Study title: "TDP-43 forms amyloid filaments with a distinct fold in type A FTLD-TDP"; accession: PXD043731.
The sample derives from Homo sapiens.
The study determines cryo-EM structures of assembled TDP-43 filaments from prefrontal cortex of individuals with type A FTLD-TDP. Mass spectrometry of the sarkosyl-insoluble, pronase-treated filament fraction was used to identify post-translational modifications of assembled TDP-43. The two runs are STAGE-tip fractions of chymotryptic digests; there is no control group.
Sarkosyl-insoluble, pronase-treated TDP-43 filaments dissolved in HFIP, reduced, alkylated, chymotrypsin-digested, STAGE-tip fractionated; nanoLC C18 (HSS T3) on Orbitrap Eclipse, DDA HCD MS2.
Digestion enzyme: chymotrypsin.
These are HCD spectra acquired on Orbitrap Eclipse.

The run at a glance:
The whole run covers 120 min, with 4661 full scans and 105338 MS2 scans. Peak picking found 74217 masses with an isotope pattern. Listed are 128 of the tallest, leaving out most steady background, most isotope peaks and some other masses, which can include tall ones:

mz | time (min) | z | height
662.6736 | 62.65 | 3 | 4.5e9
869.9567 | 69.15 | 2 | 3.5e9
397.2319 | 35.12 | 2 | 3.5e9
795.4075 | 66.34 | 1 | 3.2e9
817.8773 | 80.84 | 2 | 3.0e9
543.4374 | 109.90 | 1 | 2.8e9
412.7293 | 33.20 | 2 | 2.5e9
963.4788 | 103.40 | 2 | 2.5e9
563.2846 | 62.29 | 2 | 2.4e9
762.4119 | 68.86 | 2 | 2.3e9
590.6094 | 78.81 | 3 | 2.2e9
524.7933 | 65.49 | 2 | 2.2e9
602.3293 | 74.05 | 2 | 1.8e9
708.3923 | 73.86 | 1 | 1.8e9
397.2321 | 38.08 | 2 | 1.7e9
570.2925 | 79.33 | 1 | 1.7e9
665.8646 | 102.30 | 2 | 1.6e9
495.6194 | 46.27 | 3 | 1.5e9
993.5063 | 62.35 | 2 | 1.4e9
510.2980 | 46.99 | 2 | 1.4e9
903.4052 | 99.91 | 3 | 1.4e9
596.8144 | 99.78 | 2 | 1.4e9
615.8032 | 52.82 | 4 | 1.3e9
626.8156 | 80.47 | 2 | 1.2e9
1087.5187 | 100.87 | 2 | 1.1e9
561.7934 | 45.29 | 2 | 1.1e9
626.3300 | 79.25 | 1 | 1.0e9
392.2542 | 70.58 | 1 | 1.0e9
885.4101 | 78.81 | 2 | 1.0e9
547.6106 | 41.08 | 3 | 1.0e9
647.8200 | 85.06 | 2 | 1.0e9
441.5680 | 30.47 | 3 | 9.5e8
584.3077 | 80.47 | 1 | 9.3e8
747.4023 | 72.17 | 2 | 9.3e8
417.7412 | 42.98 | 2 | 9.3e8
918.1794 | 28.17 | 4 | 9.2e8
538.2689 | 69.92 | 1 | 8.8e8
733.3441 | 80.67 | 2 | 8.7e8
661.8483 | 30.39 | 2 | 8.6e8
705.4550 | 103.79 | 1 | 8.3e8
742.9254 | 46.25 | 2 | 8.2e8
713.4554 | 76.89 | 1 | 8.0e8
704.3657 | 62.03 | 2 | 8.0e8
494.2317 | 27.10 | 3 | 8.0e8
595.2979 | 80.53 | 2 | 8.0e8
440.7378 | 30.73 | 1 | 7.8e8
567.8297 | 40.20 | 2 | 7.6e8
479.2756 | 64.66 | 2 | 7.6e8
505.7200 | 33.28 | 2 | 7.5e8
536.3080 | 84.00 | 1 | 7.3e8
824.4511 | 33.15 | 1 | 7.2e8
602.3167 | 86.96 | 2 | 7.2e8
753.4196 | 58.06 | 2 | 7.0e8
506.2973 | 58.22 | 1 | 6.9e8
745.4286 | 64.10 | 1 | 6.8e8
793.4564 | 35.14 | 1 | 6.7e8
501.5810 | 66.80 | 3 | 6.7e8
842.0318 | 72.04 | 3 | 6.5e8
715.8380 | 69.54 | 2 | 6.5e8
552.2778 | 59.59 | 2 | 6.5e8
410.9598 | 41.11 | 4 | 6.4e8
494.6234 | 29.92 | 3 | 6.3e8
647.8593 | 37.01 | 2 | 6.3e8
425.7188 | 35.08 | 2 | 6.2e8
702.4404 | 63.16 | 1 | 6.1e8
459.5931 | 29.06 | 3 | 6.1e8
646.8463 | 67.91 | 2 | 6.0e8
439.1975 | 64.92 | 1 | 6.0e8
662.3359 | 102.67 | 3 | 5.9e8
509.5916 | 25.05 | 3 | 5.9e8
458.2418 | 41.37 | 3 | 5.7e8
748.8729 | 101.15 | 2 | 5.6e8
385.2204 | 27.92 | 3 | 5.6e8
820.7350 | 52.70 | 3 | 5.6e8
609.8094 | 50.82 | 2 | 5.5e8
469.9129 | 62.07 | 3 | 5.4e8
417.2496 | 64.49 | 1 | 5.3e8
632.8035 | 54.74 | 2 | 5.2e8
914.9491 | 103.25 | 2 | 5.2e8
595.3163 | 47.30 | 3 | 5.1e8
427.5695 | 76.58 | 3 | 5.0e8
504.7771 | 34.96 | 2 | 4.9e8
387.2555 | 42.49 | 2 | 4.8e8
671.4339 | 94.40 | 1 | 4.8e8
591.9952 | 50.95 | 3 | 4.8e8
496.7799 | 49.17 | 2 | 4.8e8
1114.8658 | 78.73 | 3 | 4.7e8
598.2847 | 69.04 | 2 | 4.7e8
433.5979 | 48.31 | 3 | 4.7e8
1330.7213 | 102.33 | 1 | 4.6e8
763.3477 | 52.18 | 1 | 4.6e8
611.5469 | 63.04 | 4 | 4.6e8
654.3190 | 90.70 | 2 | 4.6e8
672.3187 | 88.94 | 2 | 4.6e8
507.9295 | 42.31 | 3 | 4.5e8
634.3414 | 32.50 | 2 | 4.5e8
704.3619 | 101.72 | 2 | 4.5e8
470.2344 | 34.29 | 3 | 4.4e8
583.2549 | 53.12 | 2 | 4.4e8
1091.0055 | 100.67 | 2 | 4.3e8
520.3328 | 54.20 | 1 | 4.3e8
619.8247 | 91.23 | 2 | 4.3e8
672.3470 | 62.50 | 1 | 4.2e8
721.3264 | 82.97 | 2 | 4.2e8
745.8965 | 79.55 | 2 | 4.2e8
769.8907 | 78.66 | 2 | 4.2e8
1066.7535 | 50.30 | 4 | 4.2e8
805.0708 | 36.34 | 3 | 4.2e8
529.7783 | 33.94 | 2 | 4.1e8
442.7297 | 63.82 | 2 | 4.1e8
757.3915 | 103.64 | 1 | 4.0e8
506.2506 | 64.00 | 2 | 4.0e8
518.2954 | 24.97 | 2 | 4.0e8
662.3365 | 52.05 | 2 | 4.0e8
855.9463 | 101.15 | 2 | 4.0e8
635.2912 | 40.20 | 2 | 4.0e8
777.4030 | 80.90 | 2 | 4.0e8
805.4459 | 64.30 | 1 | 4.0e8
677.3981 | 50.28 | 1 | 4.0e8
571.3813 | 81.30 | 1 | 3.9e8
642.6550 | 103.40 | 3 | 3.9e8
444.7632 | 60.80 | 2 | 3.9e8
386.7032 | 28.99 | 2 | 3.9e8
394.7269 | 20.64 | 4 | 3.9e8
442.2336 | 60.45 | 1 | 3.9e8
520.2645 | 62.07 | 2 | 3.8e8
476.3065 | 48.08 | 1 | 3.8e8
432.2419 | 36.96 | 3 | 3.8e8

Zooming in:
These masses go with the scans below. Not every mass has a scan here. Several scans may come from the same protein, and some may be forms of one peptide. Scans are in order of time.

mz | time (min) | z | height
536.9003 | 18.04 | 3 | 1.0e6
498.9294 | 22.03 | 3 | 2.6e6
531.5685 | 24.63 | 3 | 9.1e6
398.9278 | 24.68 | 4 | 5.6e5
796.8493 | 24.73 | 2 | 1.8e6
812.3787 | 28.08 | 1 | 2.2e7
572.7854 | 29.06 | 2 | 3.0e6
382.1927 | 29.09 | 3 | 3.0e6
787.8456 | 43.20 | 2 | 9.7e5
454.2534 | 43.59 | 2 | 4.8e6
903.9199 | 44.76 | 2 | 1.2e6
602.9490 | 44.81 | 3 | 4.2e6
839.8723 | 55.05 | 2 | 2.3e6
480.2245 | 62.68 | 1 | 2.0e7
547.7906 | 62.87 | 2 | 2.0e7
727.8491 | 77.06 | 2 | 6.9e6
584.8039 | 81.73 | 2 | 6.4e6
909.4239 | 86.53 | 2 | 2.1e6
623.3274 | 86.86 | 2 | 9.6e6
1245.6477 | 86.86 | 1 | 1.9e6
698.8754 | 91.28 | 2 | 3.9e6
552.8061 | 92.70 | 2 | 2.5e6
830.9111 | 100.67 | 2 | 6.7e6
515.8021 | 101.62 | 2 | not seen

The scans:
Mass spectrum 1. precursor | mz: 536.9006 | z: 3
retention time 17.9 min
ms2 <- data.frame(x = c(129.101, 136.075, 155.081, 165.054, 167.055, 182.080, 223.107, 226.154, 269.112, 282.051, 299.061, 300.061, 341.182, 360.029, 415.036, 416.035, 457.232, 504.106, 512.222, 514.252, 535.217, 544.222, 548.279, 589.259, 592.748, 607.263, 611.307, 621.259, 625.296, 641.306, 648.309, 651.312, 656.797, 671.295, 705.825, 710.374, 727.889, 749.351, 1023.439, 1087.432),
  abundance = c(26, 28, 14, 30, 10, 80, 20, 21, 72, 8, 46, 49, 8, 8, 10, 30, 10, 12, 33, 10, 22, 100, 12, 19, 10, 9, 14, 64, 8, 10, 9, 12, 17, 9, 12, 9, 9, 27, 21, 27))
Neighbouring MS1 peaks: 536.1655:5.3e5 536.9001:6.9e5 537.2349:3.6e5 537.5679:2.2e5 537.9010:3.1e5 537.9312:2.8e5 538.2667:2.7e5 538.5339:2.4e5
Peaks accounted for: {"imm Y": 136.075, "internal PG": 155.081, "y1": 182.080, "y2": 269.112, "internal PGVS": 341.182, "b3": 457.232, "b4": 514.252, "b9-H2O 2+": 535.217, "b9 2+": 544.222, "b10 2+": 592.748, "b11 2+": 621.259, "b5": 651.312, "b9-CH4SO": 1023.439, "b9": 1087.432}
Peptide: RYHGHSM(+15.99)SDPGVSY
ID confidence: firm, 99%
Competing matches: none close

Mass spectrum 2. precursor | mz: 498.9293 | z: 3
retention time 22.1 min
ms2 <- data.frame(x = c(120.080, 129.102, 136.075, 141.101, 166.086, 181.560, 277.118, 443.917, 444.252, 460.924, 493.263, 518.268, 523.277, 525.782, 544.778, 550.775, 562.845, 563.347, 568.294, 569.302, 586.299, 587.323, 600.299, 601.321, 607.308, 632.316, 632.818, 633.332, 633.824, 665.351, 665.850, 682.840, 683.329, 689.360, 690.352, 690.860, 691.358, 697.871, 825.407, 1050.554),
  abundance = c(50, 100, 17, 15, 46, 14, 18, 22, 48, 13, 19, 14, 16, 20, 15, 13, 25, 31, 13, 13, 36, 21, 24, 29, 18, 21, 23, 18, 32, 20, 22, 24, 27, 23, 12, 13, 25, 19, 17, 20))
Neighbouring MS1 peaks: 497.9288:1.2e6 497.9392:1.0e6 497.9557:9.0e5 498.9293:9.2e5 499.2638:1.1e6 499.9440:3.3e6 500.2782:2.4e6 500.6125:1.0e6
Peaks accounted for: {"imm F": 120.080, "y1": 166.086, "y2-NH3": 277.118, "b8 2+": 523.277, "b10 2+": 601.321, "y10-NH3 2+": 632.316, "y10-NH3 2+ isotope": 632.818, "b11 2+": 665.351, "b11 2+ isotope": 665.850, "y11-NH3 2+": 682.840, "y6-H2O": 689.360, "y6-NH3": 690.352}
Peptide: ITREC(+57.02)KEKGVQF
ID confidence: good, 90%
Competing matches: none close

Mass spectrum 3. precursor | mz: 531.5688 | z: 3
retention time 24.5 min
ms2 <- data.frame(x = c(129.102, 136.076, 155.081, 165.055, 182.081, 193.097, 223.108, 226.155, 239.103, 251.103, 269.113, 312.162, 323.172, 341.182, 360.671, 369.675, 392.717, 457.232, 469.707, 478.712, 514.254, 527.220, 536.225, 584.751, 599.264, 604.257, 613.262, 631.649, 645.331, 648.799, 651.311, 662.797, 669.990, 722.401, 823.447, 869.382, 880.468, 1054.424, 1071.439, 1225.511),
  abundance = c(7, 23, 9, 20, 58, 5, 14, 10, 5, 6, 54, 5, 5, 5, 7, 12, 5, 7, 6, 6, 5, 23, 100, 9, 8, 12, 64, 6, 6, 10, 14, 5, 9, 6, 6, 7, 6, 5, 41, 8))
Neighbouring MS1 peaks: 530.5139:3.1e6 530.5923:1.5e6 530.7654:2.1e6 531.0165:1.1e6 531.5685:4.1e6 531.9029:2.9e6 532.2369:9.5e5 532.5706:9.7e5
Compared with scan 1, the neutral mass is about 16.00 Da lighter. Shared peaks include that scan's b3, b4, b5, y1 and y2. Shifted by that mass, divided by the ion's charge: that scan's b9 to 1071.439, b9 2+ to 536.225, b10 2+ to 584.751, b11 2+ to 613.262.
Peaks accounted for: {"imm Y": 136.076, "internal PG": 155.081, "y1": 182.081, "y2-H2O": 251.103, "y2": 269.113, "internal PGVS": 341.182, "b6-H2O 2+": 360.671, "b6 2+": 369.675, "b3": 457.232, "b8-H2O 2+": 469.707, "b8 2+": 478.712, "b4": 514.254, "b9-H2O 2+": 527.220, "b9 2+": 536.225, "b10 2+": 584.751, "b11-H2O 2+": 604.257, "b11 2+": 613.262, "b5": 651.311, "b12 2+": 662.797, "b7": 869.382, "b9-NH3": 1054.424, "b9": 1071.439, "b11": 1225.511}
Peptide: RYHGHSMSDPGVSY
ID confidence: firm, 99%
Competing matches: none close

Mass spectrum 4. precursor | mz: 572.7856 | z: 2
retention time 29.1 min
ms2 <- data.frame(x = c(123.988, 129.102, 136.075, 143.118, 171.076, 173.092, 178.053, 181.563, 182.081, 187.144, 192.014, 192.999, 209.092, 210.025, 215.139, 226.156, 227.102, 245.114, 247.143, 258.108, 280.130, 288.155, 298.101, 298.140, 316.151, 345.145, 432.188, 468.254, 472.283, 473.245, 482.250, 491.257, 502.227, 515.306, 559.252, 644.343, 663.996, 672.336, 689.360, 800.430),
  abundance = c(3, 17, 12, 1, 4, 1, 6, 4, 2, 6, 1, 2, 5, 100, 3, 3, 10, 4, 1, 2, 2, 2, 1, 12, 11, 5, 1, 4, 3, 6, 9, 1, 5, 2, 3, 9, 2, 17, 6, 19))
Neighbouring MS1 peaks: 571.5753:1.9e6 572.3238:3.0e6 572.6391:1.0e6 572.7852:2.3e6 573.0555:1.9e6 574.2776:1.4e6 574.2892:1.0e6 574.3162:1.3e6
Peaks accounted for: {"imm Y": 136.075, "y1": 182.081, "b5 2+": 280.130, "y2": 345.145, "y3": 473.245, "b8 2+": 482.250, "b4": 502.227, "b5": 559.252, "a6": 644.343, "b6": 672.336, "b7": 800.430}
Peptide: TREDGLKYY
ID confidence: firm, 99%
Competing matches: none close

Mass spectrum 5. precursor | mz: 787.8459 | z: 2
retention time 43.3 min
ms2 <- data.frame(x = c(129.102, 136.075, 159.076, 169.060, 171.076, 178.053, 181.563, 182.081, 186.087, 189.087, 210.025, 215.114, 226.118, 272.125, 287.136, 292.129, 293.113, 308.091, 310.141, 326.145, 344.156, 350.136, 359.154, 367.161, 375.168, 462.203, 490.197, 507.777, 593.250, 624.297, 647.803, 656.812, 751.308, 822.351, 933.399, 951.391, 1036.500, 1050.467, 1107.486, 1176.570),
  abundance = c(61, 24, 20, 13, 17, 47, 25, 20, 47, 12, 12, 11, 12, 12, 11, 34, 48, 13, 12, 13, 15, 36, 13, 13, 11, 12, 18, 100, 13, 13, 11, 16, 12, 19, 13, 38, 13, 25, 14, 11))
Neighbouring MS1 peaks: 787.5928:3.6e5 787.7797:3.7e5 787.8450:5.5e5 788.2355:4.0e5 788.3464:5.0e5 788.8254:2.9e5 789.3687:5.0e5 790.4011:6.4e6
Peaks accounted for: {"imm Y": 136.075, "y1": 182.081, "internal AAE": 272.125, "internal TGQ": 287.136, "y2-H2O": 292.129, "y2-NH3": 293.113, "y2": 310.141, "internal GTGQ": 344.156, "y3-NH3": 350.136, "internal SAAE": 359.154, "y3": 367.161, "b3": 375.168, "b4": 462.203, "b5": 593.250, "y6": 624.297, "b7": 751.308, "b8": 822.351, "b9": 951.391, "b10": 1050.467, "b11": 1107.486}
Peptide: MKDSMSAAEVGTGQY
ID confidence: firm, 99%
Competing matches: none close

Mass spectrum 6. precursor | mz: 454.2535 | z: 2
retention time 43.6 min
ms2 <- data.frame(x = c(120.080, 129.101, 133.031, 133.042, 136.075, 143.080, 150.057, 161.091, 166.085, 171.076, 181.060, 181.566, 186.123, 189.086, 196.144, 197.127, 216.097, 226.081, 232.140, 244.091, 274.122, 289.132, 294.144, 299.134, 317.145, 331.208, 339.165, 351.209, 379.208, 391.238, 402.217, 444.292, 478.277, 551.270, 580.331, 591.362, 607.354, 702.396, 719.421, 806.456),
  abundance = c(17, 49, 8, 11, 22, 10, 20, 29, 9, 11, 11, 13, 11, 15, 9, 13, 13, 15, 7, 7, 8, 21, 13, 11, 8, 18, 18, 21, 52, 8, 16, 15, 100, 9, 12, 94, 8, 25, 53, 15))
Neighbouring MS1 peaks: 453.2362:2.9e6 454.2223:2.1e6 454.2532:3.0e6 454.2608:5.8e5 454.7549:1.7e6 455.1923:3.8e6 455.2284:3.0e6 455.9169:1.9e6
Peaks accounted for: {"imm F": 120.080, "a2": 161.091, "y1": 166.085, "b2-H2O": 171.076, "b2": 189.086, "internal SQ": 216.097, "b3-H2O": 299.134, "b3": 317.145, "y3": 379.208, "y4": 478.277, "y5": 591.362, "y6-NH3": 702.396, "y6": 719.421, "y7": 806.456}
Peptide: TSQIVGRF
ID confidence: firm, 99%
Competing matches: none close

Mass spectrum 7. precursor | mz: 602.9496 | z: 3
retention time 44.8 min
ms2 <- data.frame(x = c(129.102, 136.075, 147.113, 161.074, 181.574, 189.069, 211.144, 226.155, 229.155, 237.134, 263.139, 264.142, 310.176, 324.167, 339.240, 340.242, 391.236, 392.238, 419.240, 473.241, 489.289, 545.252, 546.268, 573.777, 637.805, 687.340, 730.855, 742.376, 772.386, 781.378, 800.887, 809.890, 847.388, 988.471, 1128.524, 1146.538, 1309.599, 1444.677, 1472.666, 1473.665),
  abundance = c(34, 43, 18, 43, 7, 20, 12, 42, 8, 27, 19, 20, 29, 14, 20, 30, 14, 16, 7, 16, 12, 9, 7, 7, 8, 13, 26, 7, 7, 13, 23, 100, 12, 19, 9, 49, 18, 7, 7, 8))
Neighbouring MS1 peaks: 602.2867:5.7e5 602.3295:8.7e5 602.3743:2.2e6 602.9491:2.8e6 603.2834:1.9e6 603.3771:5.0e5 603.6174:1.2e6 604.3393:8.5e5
Peaks accounted for: {"y1-H2O": 129.102, "imm Y": 136.075, "y1": 147.113, "a2": 161.074, "b2": 189.069, "y2": 310.176, "y3": 473.241, "y11 2+": 637.805, "y12 2+": 687.340, "y13 2+": 730.855, "y14 2+": 781.378, "y15-H2O 2+": 800.887, "y15 2+": 809.890, "y7": 847.388, "y10-NH3": 1128.524}
Peptide: GMGTSVERAAASTDYYK
ID confidence: firm, 99%
Competing matches: none close

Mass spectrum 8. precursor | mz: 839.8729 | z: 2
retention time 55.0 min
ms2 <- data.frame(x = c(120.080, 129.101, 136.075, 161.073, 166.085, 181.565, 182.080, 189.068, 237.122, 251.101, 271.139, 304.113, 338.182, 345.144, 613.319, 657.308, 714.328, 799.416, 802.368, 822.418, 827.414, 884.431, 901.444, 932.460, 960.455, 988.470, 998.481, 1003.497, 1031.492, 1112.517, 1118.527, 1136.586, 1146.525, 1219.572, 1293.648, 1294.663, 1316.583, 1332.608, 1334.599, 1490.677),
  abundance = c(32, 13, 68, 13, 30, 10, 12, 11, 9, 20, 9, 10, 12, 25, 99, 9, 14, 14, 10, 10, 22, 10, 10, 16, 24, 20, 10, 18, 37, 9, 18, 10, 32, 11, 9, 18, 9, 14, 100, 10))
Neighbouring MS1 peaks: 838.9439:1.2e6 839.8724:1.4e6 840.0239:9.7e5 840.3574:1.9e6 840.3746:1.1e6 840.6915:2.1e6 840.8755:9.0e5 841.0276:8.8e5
Relative to scan 7, the neutral mass is about 128.10 Da lighter. Shared peaks include that scan's b2. Shifted by that mass: scan 7's y2 to 182.080 (y1 here), y3 to 345.144 (y2 here).
Peaks accounted for: {"imm Y": 136.075, "a2": 161.073, "y1": 182.080, "b2": 189.068, "internal STD": 304.113, "y2": 345.144, "a10": 932.460, "b10": 960.455, "a11": 1003.497, "b11": 1031.492, "b12": 1118.527, "b13": 1219.572, "b14-H2O": 1316.583, "y12": 1332.608, "b14": 1334.599, "y14": 1490.677}
Peptide: GMGTSVERAAASTDYY
ID confidence: firm, 99%
Competing matches: none close
Probable second peptide in the scan: GNSRGGGAGLGNNQGSNM(+15.99)GGGM(+15.99)NFGAF, 3+, precursor 840.02. Ions: y1 166.085, y2 237.122, b8 657.308, b9 714.328, b10 827.414, b11 884.431, b12 998.481, b13 1112.517

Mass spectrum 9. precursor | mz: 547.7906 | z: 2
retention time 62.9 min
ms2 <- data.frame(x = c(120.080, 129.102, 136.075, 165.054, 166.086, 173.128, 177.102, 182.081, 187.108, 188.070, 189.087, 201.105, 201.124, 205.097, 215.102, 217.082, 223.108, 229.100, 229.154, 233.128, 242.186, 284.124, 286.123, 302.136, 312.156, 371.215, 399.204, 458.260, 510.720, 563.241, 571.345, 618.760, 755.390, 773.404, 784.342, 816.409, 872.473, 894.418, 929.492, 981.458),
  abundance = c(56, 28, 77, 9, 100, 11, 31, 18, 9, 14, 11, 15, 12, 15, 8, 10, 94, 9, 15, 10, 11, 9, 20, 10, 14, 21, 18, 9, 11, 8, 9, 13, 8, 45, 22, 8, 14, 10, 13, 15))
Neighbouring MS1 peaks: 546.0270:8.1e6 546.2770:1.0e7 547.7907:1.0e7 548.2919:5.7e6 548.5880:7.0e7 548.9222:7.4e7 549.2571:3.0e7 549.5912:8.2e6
Peaks accounted for: {"imm F": 120.080, "y1": 166.086, "internal SI-CO": 173.128, "internal DV-CO": 187.108, "internal ES-CO": 189.087, "internal SI": 201.124, "y2-H2O": 205.097, "internal DV": 215.102, "internal ES": 217.082, "y2": 223.108, "b2": 242.186, "internal SDV-H2O": 284.124, "internal SDV": 302.136, "b4": 458.260, "b5": 571.345, "b7-H2O": 755.390, "b7": 773.404, "b8": 872.473, "b9": 929.492}
Peptide: LKESISDVGF
ID confidence: firm, 99%
Competing matches: none close

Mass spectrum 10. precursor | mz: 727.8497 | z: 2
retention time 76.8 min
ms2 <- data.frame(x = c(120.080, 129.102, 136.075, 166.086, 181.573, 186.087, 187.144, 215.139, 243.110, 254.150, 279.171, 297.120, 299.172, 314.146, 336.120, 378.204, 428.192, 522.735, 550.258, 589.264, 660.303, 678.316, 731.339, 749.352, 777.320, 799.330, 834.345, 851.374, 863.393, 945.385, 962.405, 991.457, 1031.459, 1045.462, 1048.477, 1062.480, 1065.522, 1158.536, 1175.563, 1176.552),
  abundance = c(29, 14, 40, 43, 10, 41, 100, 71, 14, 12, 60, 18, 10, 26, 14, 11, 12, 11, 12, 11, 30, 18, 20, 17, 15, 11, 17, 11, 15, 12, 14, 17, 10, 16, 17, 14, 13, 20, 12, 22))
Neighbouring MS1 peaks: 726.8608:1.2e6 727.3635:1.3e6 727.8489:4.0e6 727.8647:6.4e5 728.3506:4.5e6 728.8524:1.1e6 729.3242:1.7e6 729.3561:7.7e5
Peaks accounted for: {"imm F": 120.080, "imm Y": 136.075, "y1": 166.086, "internal AN": 186.087, "a2": 187.144, "b2": 215.139, "internal NQ": 243.110, "y2": 279.171, "internal GQI": 299.172, "internal ANQ": 314.146, "internal YGD": 336.120, "b3": 378.204, "internal NQGQ": 428.192, "b5": 550.258, "b6-H2O": 589.264, "b7-H2O": 660.303, "b7": 678.316, "b8-H2O": 731.339, "b8": 749.352, "b9": 863.393, "b10": 991.457, "b11-NH3": 1031.459, "b11": 1048.477, "b12-H2O": 1158.536, "b12": 1176.552}
Peptide: TLYGDGAANQGQIF
ID confidence: firm, 99%
Competing matches: none close

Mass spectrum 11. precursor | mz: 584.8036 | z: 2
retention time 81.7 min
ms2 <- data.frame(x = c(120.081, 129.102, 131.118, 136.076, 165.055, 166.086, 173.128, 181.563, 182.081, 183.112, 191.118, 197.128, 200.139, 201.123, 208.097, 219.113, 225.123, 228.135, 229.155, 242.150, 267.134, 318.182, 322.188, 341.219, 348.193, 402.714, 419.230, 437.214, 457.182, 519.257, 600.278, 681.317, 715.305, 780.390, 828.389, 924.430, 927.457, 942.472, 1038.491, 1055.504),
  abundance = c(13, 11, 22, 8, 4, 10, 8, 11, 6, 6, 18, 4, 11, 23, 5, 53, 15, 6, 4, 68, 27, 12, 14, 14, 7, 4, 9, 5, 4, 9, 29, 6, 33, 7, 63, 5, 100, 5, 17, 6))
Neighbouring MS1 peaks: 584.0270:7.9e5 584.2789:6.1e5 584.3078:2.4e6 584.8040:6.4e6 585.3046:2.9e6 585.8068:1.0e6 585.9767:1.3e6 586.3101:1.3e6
Peaks accounted for: {"imm F": 120.081, "imm Y": 136.076, "y1": 166.086, "internal QV-CO": 200.139, "b2-NH3": 225.123, "internal QV": 228.135, "b2": 242.150, "y2": 322.188, "b3": 341.219, "y3": 437.214, "y8-H2O 2+": 519.257, "y4": 600.278, "y5": 715.305, "y6": 828.389, "y7": 927.457, "y8-NH3": 1038.491}
Peptide: LQVLDYDRF
ID confidence: firm, 99%
Competing matches: none close

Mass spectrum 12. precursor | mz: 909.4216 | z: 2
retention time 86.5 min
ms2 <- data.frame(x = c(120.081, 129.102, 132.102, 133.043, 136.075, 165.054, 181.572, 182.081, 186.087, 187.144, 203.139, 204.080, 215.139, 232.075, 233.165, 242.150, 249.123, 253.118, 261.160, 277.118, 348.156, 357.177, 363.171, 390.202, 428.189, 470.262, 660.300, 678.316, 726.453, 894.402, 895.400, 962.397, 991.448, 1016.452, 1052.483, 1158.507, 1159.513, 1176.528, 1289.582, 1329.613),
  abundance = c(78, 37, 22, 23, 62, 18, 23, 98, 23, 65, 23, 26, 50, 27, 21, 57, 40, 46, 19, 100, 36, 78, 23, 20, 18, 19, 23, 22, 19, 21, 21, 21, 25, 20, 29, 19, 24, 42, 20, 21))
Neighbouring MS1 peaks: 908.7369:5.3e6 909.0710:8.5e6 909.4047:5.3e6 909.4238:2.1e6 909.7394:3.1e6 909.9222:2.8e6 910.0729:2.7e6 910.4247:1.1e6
Relative to scan 10, this peptide measures about 363.14 Da heavier. The peaks in common include scan 10's b2, b10 and b12.
Peaks accounted for: {"imm F": 120.081, "imm Y": 136.075, "y1": 182.081, "internal AN": 186.087, "a2": 187.144, "b2": 215.139, "internal IF-CO": 233.165, "internal FE-CO": 249.123, "y2": 253.118, "internal IF": 261.160, "internal FE": 277.118, "internal FEA": 348.156, "internal IFE": 390.202, "internal NQGQ": 428.189, "b7-H2O": 660.300, "b10": 991.448, "b12-H2O": 1158.507, "b12-H2O isotope": 1159.513, "b12": 1176.528}
Peptide: TLYGDGAANQGQIFEAY
ID confidence: good, 90%
Competing matches: none close
Probable second peptide in the scan: LQDIKKPDC(+57.02)DDWESGLNAM(+15.99)EC(+57.02)AL, 3+, precursor 908.74. Ions: y1 132.102, y2 203.139, b2 242.150, b3 357.177, y3 363.171, b4 470.262, b6 726.453

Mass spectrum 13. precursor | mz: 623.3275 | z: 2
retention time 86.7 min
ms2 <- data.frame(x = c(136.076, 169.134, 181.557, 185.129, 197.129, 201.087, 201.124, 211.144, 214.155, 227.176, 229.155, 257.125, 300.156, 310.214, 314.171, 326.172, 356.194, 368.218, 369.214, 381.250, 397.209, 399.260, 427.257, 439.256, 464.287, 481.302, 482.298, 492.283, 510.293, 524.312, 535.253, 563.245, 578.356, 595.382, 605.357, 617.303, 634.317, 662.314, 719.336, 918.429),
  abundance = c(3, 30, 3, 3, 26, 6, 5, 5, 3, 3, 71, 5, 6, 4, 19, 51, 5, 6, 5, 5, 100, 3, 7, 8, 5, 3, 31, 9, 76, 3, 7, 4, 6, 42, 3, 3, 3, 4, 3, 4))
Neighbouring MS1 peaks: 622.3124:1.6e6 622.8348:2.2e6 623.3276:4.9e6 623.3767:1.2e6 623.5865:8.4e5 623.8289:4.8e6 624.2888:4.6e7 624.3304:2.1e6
Peaks accounted for: {"imm Y": 136.076, "y2-H2O": 211.144, "y2": 229.155, "internal GAQ": 257.125, "y3-H2O": 310.214, "internal VGAQ": 356.194, "y4-NH3": 439.256, "y5-NH3": 510.293, "a6": 535.253, "b6": 563.245, "a7": 634.317, "b7": 662.314, "b8": 719.336, "b10": 918.429}
Peptide: YGGN(+0.98)GIVGAQVPL
ID confidence: good, 85%
Competing matches: none close

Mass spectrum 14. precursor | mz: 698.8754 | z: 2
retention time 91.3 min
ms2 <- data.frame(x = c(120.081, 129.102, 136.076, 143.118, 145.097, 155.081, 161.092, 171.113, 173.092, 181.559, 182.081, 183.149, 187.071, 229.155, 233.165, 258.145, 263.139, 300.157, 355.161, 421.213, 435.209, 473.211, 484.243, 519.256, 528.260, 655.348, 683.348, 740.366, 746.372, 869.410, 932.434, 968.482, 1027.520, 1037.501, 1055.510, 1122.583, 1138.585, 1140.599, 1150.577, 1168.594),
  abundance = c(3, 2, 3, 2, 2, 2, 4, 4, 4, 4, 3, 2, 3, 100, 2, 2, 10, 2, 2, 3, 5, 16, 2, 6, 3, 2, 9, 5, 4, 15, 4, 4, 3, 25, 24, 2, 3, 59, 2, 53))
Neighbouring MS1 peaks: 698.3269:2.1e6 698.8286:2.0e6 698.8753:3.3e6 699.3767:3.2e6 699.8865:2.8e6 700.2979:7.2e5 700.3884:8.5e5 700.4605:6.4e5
Peaks accounted for: {"internal IG-CO": 143.118, "internal IG": 171.113, "internal GE": 187.071, "y2": 229.155, "internal IGE": 300.157, "b8 2+": 435.209, "b4": 473.211, "b10-H2O 2+": 519.256, "b10 2+": 528.260, "a6": 655.348, "b6": 683.348, "b7": 740.366, "b8": 869.410, "b9": 968.482, "a10": 1027.520, "b10-H2O": 1037.501, "b10": 1055.510, "a11": 1140.599, "b11-H2O": 1150.577, "b11": 1168.594}
Peptide: SRNDPIGEVSIPL
ID confidence: firm, 99%
Competing matches: none close

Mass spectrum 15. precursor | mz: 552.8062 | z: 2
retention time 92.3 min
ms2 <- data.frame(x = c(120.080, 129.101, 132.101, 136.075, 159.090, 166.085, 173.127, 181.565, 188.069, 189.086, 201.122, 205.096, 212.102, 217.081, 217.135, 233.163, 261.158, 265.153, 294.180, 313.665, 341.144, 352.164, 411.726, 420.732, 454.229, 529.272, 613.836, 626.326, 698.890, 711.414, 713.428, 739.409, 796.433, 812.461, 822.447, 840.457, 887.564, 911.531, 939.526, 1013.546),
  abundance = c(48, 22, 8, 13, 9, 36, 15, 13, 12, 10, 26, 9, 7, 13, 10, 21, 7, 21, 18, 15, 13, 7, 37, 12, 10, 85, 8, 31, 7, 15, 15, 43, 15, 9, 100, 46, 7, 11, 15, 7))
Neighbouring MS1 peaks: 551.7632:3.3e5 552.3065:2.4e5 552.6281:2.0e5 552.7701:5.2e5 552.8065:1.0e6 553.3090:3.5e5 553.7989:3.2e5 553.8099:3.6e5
Peaks accounted for: {"imm F": 120.080, "y1": 166.085, "internal IS-CO": 173.127, "internal IS": 201.122, "y2": 265.153, "b6 2+": 313.665, "b8-H2O 2+": 411.726, "b8 2+": 420.732, "b5": 529.272, "b6": 626.326, "a7": 711.414, "b7": 739.409, "a8": 812.461, "b8-H2O": 822.447, "b8": 840.457, "a9": 911.531, "b9": 939.526}
Peptide: RGISDPLTVF
ID confidence: firm, 99%
Competing matches: none close

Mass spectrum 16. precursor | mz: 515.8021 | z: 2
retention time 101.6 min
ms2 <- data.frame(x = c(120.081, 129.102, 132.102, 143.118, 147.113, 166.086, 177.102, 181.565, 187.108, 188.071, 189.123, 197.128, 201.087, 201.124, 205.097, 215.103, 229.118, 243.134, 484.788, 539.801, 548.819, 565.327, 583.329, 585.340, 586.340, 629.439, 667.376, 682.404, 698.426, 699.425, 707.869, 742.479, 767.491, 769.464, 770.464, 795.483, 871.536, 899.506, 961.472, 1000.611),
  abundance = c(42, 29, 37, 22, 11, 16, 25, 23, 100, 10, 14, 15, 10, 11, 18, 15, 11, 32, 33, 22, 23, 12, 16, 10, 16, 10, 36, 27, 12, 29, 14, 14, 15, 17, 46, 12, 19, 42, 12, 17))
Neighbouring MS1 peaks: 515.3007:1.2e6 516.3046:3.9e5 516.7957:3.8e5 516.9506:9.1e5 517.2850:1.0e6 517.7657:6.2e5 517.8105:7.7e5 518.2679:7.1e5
Peaks accounted for: {"y1": 132.102, "b2": 187.108, "y2-H2O": 243.134, "b5": 585.340, "b5 isotope": 586.340, "b6": 698.426, "b6 isotope": 699.425, "b7": 769.464, "b7 isotope": 770.464}
Peptide: SVREILAEL selected as M+1
ID confidence: firm, 99%
Competing matches: none close

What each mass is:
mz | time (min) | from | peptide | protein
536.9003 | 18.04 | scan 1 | RYHGHSM(+15.99)SDPGVSY | PDHA1 (or a close relative)
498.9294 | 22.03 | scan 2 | ITREC(+57.02)KEKGVQF | AGPS
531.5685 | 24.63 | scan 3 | RYHGHSMSDPGVSY | PDHA1 (or a close relative)
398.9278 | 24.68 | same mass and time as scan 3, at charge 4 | RYHGHSMSDPGVSY | PDHA1 (or a close relative)
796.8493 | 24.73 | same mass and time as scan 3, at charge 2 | RYHGHSMSDPGVSY | PDHA1 (or a close relative)
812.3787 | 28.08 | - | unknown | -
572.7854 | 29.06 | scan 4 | TREDGLKYY | PDHA1
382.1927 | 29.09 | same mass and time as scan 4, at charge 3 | TREDGLKYY | PDHA1
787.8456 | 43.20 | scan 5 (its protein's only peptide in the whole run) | MKDSMSAAEVGTGQY | EPB41L3 (or a close relative) (rests on one peptide)
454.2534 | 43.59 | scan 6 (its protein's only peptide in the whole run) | TSQIVGRF | COPS3 (rests on one peptide)
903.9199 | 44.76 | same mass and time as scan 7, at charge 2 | GMGTSVERAAASTDYYK | PDHA1
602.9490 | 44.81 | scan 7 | GMGTSVERAAASTDYYK | PDHA1
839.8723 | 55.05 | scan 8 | GMGTSVERAAASTDYY | PDHA1
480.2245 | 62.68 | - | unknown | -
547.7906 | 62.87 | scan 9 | LKESISDVGF | AGPS
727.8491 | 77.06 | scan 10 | TLYGDGAANQGQIF | PDHA1
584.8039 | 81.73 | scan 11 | LQVLDYDRF | SYT7
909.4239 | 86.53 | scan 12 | TLYGDGAANQGQIFEAY | PDHA1
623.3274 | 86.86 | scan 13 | YGGN(+0.98)GIVGAQVPL | PDHA1
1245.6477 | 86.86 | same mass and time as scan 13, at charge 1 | YGGN(+0.98)GIVGAQVPL | PDHA1
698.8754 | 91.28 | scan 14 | SRNDPIGEVSIPL | SYT7
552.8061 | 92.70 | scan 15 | RGISDPLTVF | AGPS
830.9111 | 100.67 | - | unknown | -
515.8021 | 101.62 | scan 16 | SVREILAEL selected as M+1 | PDHA1

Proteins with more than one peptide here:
- Scans 1, 3, 4, 7, 8, 10, 12, 13 and 16: 8 peptides of Pyruvate dehydrogenase E1 component subunit alpha, somatic form, mitochondrial (PDHA1, P08559). These scans cover residues 57-65, 130-138, 161-173, 192-208, 228-244 and 288-301 of its 390 residues. 1 of the peptides could also come from a close relative.
- Scans 2, 9 and 15: 3 peptides of Alkyldihydroxyacetonephosphate synthase, peroxisomal (AGPS, O00116). These scans cover residues 548-559, 586-595 and 627-636 of its 658 residues.
- Scans 11 and 14: 2 peptides of Synaptotagmin-7 (SYT7, O43581). These scans cover residues 221-242 of its 403 residues.